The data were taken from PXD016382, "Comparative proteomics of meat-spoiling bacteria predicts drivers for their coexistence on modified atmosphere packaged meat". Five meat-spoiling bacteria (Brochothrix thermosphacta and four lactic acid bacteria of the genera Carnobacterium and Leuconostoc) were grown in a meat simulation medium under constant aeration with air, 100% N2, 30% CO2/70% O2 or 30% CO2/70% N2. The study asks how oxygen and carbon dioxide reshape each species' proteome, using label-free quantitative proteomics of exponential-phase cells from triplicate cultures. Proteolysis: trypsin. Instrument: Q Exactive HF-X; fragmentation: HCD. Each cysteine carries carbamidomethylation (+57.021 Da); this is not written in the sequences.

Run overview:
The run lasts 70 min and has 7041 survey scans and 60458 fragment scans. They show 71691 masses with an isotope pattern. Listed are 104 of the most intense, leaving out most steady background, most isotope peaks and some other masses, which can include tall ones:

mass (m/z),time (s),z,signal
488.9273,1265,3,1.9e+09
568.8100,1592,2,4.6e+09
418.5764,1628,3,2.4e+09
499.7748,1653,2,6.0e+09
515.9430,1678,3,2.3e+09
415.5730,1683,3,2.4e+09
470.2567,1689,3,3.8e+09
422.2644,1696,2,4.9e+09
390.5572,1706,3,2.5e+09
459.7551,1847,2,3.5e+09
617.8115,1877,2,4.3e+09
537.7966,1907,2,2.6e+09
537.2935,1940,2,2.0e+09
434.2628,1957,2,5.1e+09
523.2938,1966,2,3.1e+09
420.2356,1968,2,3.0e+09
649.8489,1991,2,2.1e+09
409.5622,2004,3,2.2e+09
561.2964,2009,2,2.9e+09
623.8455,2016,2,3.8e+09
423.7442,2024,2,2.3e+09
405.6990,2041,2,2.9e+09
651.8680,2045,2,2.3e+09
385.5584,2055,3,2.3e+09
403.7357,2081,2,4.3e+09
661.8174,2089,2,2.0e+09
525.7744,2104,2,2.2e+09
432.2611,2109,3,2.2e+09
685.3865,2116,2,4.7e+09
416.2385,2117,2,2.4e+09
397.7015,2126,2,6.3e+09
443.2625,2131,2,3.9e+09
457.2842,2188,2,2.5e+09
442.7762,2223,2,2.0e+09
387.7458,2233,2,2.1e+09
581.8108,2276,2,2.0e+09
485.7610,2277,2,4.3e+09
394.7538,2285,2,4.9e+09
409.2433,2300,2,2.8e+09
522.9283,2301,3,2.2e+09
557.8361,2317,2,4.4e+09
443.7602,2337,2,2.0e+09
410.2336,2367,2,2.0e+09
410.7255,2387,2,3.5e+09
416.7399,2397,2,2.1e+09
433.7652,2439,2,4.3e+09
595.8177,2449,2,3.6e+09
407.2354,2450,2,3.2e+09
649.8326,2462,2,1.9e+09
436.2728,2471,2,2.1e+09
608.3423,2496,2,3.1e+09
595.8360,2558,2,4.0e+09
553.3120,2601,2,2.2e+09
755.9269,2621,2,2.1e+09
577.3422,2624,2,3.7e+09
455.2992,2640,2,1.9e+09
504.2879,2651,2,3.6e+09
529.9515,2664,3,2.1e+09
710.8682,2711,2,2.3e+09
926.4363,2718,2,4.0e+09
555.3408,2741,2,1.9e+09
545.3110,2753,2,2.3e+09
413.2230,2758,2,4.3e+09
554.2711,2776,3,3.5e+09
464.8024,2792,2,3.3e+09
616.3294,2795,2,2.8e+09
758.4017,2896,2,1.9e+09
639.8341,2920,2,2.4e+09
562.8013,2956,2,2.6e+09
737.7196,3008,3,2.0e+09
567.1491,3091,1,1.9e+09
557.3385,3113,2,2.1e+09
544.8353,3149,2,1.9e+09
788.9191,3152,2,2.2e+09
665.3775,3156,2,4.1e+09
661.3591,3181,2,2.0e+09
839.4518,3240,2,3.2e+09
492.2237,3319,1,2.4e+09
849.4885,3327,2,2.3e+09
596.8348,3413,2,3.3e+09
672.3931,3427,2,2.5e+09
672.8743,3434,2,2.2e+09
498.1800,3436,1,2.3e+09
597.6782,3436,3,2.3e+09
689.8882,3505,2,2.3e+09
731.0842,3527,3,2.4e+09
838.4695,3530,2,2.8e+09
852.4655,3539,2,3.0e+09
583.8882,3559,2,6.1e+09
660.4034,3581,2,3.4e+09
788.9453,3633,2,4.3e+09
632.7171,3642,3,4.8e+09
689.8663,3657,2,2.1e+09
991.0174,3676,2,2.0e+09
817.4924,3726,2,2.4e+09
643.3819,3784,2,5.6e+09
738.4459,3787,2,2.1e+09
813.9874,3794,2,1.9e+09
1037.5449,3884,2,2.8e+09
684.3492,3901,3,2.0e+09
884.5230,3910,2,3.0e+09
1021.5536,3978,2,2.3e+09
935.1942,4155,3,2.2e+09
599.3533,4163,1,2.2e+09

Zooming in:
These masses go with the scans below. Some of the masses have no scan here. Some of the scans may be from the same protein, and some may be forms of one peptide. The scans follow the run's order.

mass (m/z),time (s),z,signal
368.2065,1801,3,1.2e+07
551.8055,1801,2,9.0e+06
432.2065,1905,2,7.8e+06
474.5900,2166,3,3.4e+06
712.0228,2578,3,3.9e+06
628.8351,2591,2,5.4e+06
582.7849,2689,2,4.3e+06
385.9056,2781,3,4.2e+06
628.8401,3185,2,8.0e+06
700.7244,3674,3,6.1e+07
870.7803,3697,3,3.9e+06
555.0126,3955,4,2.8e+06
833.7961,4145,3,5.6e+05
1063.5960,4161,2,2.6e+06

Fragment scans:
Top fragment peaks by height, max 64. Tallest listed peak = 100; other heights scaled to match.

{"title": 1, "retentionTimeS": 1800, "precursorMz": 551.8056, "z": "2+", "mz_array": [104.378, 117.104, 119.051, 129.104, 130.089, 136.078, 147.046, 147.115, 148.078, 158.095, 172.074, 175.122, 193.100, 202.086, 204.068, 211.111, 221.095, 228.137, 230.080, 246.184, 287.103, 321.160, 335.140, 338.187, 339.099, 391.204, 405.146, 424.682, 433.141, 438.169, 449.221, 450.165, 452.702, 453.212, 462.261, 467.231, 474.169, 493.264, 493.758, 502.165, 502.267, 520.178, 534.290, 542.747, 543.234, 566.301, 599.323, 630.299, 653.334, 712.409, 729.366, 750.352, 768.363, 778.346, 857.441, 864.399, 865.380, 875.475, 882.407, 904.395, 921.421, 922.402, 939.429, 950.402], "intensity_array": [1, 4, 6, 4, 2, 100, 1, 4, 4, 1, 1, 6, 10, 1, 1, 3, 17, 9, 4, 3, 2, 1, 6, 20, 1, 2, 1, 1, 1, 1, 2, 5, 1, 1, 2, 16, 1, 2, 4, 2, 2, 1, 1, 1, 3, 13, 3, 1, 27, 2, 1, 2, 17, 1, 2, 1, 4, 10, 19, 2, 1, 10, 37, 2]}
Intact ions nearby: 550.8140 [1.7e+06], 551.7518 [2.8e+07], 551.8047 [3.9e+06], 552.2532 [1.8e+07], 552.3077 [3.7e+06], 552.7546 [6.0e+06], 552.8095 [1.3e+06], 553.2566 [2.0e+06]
Match: VQYLHSEVK
P(correct): 0.99
Could also be: none
Source protein: UvrABC system protein B (uvrB, A0A1D2LJC5)
Labelled peaks:
129.10,y1-H2O
130.09,y1-NH3
136.08,immonium Y
147.12,y1
211.11,b2-NH3
228.14,b2
246.18,y2
391.20,b3
453.21,internal HSEV
462.26,y4
493.26,y8-H2O++
493.76,y8-NH3++
502.27,y8++
599.32,y5
712.41,y6
875.48,y7
Probable second peptide in the scan: YGNDSVEYR/2 at m/z 551.75, with y1 175.12, b2 221.10, b3 335.14, y2 338.19, b4 450.17, y3 467.23, y4 566.30, y5 653.33, y6 768.36, y7 882.41, y8 939.43

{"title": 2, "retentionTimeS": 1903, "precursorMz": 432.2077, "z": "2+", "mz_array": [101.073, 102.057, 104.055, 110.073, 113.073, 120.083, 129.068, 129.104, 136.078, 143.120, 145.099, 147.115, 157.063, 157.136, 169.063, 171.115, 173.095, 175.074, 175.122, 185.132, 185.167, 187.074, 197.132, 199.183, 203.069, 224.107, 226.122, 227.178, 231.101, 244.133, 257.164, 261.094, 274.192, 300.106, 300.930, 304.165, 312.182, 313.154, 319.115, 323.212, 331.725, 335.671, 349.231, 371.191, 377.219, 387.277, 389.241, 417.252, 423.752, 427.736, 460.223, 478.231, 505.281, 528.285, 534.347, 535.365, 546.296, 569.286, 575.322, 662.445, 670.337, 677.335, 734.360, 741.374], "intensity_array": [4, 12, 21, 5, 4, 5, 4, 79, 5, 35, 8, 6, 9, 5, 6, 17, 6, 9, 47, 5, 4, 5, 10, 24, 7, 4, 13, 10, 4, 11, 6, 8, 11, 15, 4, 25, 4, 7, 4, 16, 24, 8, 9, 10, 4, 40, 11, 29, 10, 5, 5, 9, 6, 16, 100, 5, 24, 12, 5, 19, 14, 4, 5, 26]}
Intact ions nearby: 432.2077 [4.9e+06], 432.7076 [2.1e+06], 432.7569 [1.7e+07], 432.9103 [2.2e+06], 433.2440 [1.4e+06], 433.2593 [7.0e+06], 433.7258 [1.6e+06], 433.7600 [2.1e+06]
Match: EGMEIER
P(correct): 0.99
Could also be: none
Source protein: UvrABC system protein B (uvrB, A0A1D2LJC5)
Labelled peaks:
102.06,a1
104.06,immonium M
169.06,b2-H2O
175.12,y1
187.07,b2
300.11,b3-H2O
304.17,y2
417.25,y3
528.29,y4-H2O
546.30,y4
677.34,y5
734.36,y6

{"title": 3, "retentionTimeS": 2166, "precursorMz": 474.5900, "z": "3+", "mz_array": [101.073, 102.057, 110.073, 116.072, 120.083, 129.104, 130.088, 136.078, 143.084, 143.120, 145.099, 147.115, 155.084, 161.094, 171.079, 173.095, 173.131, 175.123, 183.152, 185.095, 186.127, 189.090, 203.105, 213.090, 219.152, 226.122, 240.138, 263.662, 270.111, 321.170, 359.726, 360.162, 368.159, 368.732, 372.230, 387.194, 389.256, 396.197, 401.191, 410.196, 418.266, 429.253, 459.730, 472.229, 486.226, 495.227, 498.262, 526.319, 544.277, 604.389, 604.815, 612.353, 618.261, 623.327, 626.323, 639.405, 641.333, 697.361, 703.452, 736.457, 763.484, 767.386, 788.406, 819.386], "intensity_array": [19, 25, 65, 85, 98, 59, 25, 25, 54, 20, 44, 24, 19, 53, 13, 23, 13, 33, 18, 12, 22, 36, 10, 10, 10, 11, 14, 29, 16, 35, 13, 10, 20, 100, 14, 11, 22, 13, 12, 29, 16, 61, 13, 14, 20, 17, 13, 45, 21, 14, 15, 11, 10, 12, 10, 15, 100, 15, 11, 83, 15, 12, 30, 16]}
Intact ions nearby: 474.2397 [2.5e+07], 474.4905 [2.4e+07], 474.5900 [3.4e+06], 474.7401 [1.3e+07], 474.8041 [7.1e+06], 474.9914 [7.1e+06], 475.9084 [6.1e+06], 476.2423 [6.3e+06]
Match: none found

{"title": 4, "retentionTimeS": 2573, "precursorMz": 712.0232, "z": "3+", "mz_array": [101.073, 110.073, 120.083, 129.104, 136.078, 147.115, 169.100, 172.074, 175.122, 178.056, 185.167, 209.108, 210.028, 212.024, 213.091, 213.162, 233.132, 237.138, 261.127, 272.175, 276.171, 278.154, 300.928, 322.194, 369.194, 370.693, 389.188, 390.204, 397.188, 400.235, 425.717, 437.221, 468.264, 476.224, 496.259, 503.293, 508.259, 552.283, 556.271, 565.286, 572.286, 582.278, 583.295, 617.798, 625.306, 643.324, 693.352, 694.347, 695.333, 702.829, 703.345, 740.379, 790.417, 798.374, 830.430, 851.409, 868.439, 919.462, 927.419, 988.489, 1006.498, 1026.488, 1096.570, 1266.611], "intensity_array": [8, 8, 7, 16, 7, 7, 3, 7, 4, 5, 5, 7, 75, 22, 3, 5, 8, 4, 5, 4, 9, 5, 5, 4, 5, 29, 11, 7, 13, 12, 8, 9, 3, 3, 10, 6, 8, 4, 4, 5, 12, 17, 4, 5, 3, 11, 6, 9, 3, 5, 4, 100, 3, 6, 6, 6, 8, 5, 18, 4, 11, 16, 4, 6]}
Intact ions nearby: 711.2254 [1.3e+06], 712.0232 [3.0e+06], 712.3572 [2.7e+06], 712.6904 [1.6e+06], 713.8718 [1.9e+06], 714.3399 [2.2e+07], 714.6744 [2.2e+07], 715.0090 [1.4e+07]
Match: GNETFKLESPYQPAGDQPR
P(correct): 0.99
Could also be: none
Source protein: UvrABC system protein B (uvrB, A0A1D2LJC5)
Labelled peaks:
101.07,immonium Q
120.08,immonium F
136.08,immonium Y
172.07,b2
175.12,y1
272.18,y2
370.69,y7++
389.19,internal PYQ
400.24,y3
425.72,y8-H2O++
476.22,internal SPYQ
552.28,b10++
556.27,y10-NH3++
572.29,y5
643.32,y6
740.38,y7
790.42,b7
851.41,y8-NH3
868.44,y8
919.46,b8
988.49,b9-H2O
1006.50,b9
1266.61,b11

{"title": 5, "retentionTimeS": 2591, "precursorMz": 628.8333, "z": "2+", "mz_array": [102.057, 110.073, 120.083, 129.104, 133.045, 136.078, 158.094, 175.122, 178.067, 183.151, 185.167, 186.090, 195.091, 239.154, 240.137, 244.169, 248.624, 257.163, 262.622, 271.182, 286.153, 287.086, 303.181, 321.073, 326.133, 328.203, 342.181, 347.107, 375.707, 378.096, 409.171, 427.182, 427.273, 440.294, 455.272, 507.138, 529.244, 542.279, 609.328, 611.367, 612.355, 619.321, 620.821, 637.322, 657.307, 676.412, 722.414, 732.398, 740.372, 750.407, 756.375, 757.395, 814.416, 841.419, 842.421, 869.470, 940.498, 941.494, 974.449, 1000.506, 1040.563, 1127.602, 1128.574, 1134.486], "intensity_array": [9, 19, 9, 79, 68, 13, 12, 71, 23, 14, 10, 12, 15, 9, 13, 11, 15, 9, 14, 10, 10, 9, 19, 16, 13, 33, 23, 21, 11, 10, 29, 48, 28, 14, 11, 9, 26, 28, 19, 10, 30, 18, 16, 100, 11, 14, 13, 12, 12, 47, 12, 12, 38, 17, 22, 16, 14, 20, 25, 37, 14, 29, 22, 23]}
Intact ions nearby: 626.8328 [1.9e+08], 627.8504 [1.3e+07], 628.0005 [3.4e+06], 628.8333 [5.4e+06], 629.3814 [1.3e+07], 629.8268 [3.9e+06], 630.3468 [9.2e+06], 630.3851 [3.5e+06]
Match: KQMLVDYGFR
P(correct): 0.99
Could also be: none
Source protein: UvrABC system protein B (uvrB, A0A1D2LJC5)
Labelled peaks:
120.08,immonium F
136.08,immonium Y
158.09,y1-NH3
175.12,y1
239.15,b2-H2O
240.14,b2-NH3
257.16,b2
542.28,y4
657.31,y5
756.38,y6
869.47,y7
1000.51,y8
1128.57,y9

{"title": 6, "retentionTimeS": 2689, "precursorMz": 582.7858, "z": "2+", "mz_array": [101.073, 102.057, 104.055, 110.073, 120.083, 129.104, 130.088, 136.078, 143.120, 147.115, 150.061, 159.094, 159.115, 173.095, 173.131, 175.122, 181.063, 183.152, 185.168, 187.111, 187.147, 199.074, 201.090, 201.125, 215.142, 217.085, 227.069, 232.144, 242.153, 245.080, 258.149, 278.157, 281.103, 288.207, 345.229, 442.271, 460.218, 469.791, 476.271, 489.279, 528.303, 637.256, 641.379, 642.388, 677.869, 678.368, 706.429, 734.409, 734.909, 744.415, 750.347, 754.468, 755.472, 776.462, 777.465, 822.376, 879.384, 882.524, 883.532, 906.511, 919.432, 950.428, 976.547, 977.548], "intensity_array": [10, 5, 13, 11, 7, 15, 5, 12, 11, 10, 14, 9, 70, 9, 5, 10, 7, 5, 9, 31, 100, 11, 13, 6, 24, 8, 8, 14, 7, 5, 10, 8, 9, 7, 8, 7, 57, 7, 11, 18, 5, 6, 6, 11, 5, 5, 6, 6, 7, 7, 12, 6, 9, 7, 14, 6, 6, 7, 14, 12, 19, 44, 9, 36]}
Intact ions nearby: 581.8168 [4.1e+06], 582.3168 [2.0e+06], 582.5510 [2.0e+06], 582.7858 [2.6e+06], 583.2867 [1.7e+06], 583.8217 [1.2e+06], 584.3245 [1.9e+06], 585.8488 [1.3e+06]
Match: TIAELEDDMK
P(correct): 0.99
Could also be: none
Source protein: UvrABC system protein B (uvrB, A0A1D2LJC5)
Labelled peaks:
102.06,immonium E
104.06,immonium M
129.10,y1-H2O
130.09,y1-NH3
147.12,y1
187.15,a2
215.14,b2
278.16,y2
528.30,b5
637.26,y5
750.35,y6
879.38,y7
950.43,y8

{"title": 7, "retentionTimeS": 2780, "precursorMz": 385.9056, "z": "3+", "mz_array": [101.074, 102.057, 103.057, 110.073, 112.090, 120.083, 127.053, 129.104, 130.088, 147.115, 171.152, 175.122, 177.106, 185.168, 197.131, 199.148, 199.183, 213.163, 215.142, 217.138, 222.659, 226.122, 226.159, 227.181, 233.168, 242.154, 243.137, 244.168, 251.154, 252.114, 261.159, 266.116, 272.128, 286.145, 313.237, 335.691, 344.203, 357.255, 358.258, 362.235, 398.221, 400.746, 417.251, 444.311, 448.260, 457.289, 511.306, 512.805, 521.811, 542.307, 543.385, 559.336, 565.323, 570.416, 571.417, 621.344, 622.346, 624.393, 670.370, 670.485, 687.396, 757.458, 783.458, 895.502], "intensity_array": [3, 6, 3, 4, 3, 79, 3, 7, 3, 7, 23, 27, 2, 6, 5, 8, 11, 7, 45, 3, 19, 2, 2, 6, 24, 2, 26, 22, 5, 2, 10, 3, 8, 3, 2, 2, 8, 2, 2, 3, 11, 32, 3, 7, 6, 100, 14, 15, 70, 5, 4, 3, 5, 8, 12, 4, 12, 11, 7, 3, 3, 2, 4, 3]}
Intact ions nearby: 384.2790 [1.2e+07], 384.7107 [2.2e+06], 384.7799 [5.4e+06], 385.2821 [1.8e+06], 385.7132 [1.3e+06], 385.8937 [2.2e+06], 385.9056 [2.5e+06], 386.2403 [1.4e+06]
Match: LEILQDLRR
P(correct): 0.99
Could also be: none
Source protein: UvrABC system protein B (uvrB, A0A1D2LJC5)
Labelled peaks:
101.07,immonium Q
102.06,immonium E
112.09,immonium R-NH3
175.12,y1
199.18,internal IL-CO
215.14,a2
222.66,y3++
227.18,internal IL
242.15,internal LQ
243.14,b2
335.69,y5-NH3++
344.20,y5++
400.75,y6++
444.31,y3
457.29,y7++
512.81,y8-H2O++
521.81,y8++
542.31,y4-NH3
559.34,y4
670.37,y5-NH3
687.40,y5
783.46,y6-NH3

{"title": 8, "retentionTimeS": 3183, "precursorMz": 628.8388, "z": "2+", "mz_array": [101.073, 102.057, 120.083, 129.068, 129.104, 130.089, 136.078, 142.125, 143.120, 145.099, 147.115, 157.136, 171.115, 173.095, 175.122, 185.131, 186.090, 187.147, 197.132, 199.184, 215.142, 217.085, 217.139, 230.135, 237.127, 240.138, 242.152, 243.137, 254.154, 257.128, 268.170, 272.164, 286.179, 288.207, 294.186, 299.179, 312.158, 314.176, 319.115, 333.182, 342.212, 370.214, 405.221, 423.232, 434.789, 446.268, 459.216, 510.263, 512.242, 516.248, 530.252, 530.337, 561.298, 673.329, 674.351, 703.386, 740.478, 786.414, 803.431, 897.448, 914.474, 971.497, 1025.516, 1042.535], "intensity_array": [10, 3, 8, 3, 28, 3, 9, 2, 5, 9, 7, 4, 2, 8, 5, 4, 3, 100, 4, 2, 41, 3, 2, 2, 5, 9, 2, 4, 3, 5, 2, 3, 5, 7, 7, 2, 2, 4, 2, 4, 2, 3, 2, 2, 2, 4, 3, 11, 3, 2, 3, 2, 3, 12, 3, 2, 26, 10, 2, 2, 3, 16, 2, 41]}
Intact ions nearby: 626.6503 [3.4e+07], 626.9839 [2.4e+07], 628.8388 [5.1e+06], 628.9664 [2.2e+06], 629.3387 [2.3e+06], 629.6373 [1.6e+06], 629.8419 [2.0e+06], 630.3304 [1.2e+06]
Match: TLAGQLYSEFK
P(correct): 0.99
Could also be: none
Source protein: UvrABC system protein B (uvrB, A0A1D2LJC5)
Labelled peaks:
101.07,immonium Q
102.06,immonium E
120.08,immonium F
129.07,internal AG
129.10,y1-H2O
130.09,y1-NH3
136.08,immonium Y
147.12,y1
157.14,internal LA-CO
185.13,internal LA
186.09,internal GQ
187.15,a2
197.13,b2-H2O
215.14,b2
217.09,internal SE
242.15,internal QL
257.13,internal AGQ
268.17,b3-H2O
286.18,b3
294.19,y2
370.21,internal LAGQ
405.22,y3-H2O
423.23,y3
510.26,y4
673.33,y5
786.41,y6
897.45,y7-NH3
914.47,y7
971.50,y8
1025.52,y9-NH3
1042.54,y9

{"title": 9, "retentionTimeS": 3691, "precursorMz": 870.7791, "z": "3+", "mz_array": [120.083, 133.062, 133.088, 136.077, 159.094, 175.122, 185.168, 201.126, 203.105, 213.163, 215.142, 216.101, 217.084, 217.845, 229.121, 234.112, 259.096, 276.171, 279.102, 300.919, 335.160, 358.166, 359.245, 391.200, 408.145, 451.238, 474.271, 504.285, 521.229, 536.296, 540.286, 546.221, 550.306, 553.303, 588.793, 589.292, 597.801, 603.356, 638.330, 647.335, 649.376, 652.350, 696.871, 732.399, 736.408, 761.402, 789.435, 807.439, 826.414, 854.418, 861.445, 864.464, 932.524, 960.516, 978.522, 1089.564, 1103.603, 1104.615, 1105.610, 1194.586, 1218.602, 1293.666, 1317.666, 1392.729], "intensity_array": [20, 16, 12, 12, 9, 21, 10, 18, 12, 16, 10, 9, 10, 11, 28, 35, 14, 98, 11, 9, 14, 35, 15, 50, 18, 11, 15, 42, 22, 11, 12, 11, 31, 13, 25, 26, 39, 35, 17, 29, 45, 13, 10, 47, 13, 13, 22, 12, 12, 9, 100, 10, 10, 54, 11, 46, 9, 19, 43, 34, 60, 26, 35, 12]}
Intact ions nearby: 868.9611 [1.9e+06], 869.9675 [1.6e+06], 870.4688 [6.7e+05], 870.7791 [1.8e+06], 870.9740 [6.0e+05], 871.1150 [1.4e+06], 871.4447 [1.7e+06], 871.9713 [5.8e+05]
Match: AIHEVVSAGNTDVVEEVEEVIDTR
P(correct): 0.99
Could also be: none
Source protein: UvrABC system protein B (uvrB, A0A1D2LJC5)
Labelled peaks:
175.12,y1
185.17,internal VI-CO
201.13,internal EV-CO
213.16,internal VI
216.10,internal NT
217.08,internal TD
229.12,internal EV
259.10,internal EE
276.17,y2
358.17,internal VEE
391.20,y3
451.24,b4
504.29,y4
540.29,b11++
550.31,b5
588.79,b12-H2O++
589.29,b12-NH3++
597.80,b12++
603.36,y5
638.33,b13-H2O++
647.34,b13++
649.38,b6
696.87,b14++
732.40,y6
736.41,b7
789.44,b8-H2O
807.44,b8
861.45,y7
864.46,b9
960.52,y8
978.52,b10
1089.56,y9
1194.59,b12
1218.60,y10
1293.67,b13
1317.67,y11
1392.73,b14

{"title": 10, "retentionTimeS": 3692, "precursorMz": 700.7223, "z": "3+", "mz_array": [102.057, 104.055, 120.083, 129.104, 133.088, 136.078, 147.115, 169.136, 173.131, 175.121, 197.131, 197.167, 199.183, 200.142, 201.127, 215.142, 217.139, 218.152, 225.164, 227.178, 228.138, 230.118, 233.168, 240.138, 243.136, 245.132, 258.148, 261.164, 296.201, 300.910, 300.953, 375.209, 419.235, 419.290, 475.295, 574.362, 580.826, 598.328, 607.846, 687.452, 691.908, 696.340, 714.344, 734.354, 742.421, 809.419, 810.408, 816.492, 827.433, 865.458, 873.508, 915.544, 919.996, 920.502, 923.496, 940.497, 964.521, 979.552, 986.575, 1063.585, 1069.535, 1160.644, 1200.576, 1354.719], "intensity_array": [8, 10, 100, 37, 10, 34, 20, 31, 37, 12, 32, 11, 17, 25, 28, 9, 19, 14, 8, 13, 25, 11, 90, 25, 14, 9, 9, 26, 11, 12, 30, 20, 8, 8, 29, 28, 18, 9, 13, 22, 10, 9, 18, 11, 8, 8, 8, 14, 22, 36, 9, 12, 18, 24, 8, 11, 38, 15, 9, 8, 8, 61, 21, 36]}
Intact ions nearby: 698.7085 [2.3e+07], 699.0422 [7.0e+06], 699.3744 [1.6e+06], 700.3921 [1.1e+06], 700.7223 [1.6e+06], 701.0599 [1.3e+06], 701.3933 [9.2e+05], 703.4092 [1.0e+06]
Match: TQDQAGLIIPVVISVFEDR
P(correct): 0.90
Could also be: none
Source protein: Large ribosomal subunit protein uL11 (rplK, A0A1D2L494)
Labelled peaks:
102.06,immonium E
120.08,immonium F
175.12,y1
230.12,b2
296.20,internal PVV
580.83,y10++
696.34,b7-H2O
714.34,b7
734.35,y6-H2O
809.42,b8-H2O
810.41,b8-NH3
827.43,b8
865.46,y7
923.50,b9-NH3
964.52,y8
1063.59,y9
1160.64,y10

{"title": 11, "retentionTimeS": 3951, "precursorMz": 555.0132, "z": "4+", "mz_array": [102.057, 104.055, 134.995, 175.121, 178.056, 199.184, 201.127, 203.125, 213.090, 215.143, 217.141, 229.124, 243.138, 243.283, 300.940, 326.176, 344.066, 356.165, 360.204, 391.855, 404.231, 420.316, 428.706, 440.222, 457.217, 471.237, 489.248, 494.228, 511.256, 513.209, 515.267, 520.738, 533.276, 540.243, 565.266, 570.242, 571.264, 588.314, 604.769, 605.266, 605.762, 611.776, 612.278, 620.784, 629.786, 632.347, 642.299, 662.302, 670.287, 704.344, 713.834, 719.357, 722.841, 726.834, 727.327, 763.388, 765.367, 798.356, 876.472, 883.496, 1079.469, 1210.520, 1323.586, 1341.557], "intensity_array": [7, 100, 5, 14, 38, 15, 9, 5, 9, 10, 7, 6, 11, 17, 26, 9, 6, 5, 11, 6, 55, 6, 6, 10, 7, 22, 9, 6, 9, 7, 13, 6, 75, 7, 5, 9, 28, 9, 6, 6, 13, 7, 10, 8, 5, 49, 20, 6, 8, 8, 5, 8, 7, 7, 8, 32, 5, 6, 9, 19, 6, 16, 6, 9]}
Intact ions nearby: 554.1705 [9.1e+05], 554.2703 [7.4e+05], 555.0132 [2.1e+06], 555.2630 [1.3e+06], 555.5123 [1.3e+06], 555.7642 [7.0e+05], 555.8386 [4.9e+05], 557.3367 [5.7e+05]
Match: MPDLNASSVEAAMLMVEGTAR and an aluminium ion in place of three protons (+23.958 Da), position not fixed by the fragments
P(correct): 0.90
Could also be: none
Source protein: Large ribosomal subunit protein uL11 (rplK, A0A1D2L494)
Labelled peaks:
102.06,immonium E
104.06,immonium M
175.12,y1
201.13,internal DL-CO
213.09,internal PD
229.12,internal DL
326.18,internal PDL
404.23,y4
440.22,internal PDLN
457.22,b4
511.26,internal PDLNA
515.27,y5-H2O
533.28,y5
571.26,b5
632.35,y6
642.30,b6
763.39,y7
798.36,b8-H2O
876.47,y8
1210.52,b12
1341.56,b13

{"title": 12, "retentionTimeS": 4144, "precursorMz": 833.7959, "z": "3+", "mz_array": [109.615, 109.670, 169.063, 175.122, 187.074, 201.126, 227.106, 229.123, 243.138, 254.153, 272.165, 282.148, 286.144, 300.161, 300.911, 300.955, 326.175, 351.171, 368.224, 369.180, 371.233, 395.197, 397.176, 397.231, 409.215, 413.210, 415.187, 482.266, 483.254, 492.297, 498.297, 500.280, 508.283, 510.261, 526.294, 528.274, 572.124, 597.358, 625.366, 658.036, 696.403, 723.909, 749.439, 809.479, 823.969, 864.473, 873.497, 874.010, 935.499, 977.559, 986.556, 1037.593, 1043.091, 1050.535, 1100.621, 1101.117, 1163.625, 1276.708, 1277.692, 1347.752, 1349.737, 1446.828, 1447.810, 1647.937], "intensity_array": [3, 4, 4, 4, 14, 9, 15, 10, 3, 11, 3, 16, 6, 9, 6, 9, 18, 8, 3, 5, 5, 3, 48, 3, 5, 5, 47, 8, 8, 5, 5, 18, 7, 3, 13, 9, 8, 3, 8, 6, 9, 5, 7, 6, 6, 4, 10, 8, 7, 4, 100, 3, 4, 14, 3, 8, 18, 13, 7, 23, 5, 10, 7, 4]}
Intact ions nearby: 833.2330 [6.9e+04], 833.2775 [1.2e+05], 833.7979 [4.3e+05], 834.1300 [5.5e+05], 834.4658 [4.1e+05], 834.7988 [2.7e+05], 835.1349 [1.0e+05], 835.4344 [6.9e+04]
Match: EGIDIPEVSLVAILDADKEGFLR
P(correct): 0.99
Could also be: none
Source protein: UvrABC system protein B (uvrB, A0A1D2LJC5)
Labelled peaks:
169.06,b2-H2O
175.12,y1
187.07,b2
201.13,internal SL
227.11,internal PE
229.12,internal ID
272.17,a3
282.15,b3-H2O
286.14,internal GID
300.16,b3
326.18,internal DIP
371.23,internal SLVA
397.18,b4-H2O
413.21,internal PEVS
415.19,b4
492.30,y4
500.28,a5
510.26,b5-H2O
526.29,internal PEVSL
528.27,b5
625.37,internal PEVSLV
723.91,y13++
749.44,y6
823.97,y15++
864.47,y7
873.50,y16++
935.50,y8
977.56,y18-H2O++
986.56,y18++
1043.09,y19++
1050.54,y9
1100.62,y20++
1101.12,y20++ isotope
1163.63,y10
1276.71,y11
1347.75,y12
1446.83,y13

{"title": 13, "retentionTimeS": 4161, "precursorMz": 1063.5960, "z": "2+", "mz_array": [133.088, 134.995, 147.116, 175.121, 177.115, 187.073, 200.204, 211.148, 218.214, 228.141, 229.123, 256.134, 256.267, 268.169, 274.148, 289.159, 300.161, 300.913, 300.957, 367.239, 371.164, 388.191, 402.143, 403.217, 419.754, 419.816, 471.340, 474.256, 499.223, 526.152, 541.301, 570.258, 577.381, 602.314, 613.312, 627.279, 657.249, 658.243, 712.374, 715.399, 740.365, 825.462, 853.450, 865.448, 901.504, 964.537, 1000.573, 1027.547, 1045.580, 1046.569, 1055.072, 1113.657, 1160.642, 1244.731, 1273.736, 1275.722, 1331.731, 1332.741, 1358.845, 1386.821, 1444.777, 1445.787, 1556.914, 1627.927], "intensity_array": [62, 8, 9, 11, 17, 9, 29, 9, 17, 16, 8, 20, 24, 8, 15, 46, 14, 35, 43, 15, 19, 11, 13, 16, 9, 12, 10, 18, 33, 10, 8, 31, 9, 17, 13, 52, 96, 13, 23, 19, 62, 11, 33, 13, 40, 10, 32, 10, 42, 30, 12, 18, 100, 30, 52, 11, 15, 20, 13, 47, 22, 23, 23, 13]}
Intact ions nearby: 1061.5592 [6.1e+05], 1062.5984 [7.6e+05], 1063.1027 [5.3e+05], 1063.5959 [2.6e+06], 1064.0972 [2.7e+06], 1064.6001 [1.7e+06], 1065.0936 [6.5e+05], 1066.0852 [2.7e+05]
Against scan 10, the neutral mass is about 26.03 Da heavier. The peaks in common include that scan's y1, y7, y8 and y10. Shifted by that mass: scan 10's b7 to 740.37, b8 to 853.45.
Match: [+26.0157]-TQDQAGLIIPVVISVFEDR
P(correct): 0.90
Could also be: none
Source protein: Large ribosomal subunit protein uL11 (rplK, A0A1D2L494)
Labelled peaks:
175.12,y1
228.14,a2
256.13,b2
371.16,b3
499.22,b4
570.26,b5
627.28,b6
712.37,a7
740.37,b7
853.45,b8
865.45,y7
964.54,y8
1045.58,b10-H2O
1046.57,b10-NH3
1055.07,prec-NH3++
1160.64,y10
1273.74,y11
1386.82,y12
1556.91,y14

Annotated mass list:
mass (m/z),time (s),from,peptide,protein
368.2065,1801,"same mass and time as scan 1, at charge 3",VQYLHSEVK,uvrB
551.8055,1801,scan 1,VQYLHSEVK,uvrB
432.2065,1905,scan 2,EGMEIER,uvrB
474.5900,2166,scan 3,not assigned,-
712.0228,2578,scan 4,GNETFKLESPYQPAGDQPR,uvrB
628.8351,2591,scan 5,KQMLVDYGFR,uvrB
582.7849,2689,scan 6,TIAELEDDMK,uvrB
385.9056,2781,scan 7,LEILQDLRR,uvrB
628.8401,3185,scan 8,TLAGQLYSEFK,uvrB
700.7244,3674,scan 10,TQDQAGLIIPVVISVFEDR,rplK
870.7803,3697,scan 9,AIHEVVSAGNTDVVEEVEEVIDTR,uvrB
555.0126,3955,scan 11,MPDLNASSVEAAMLMVEGTAR + an aluminium ion in place of three protons (+23.958 Da) (site open),rplK
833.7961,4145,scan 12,EGIDIPEVSLVAILDADKEGFLR,uvrB
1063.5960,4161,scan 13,[+26.0157]-TQDQAGLIIPVVISVFEDR,rplK

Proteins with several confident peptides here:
- Scans 1, 2, 4, 5, 6, 7, 8, 9 and 12: 9 peptides of UvrABC system protein B (uvrB, A0A1D2LJC5). These scans cover residues 2-20, 69-79, 164-170, 359-368, 473-481, 486-494, 508-530 and 592-625 of its 653 residues.
- Scans 10, 11 and 13: 2 peptides of Large ribosomal subunit protein uL11 (rplK, A0A1D2L494). These scans cover residues 46-64 and 113-133 of its 141 residues.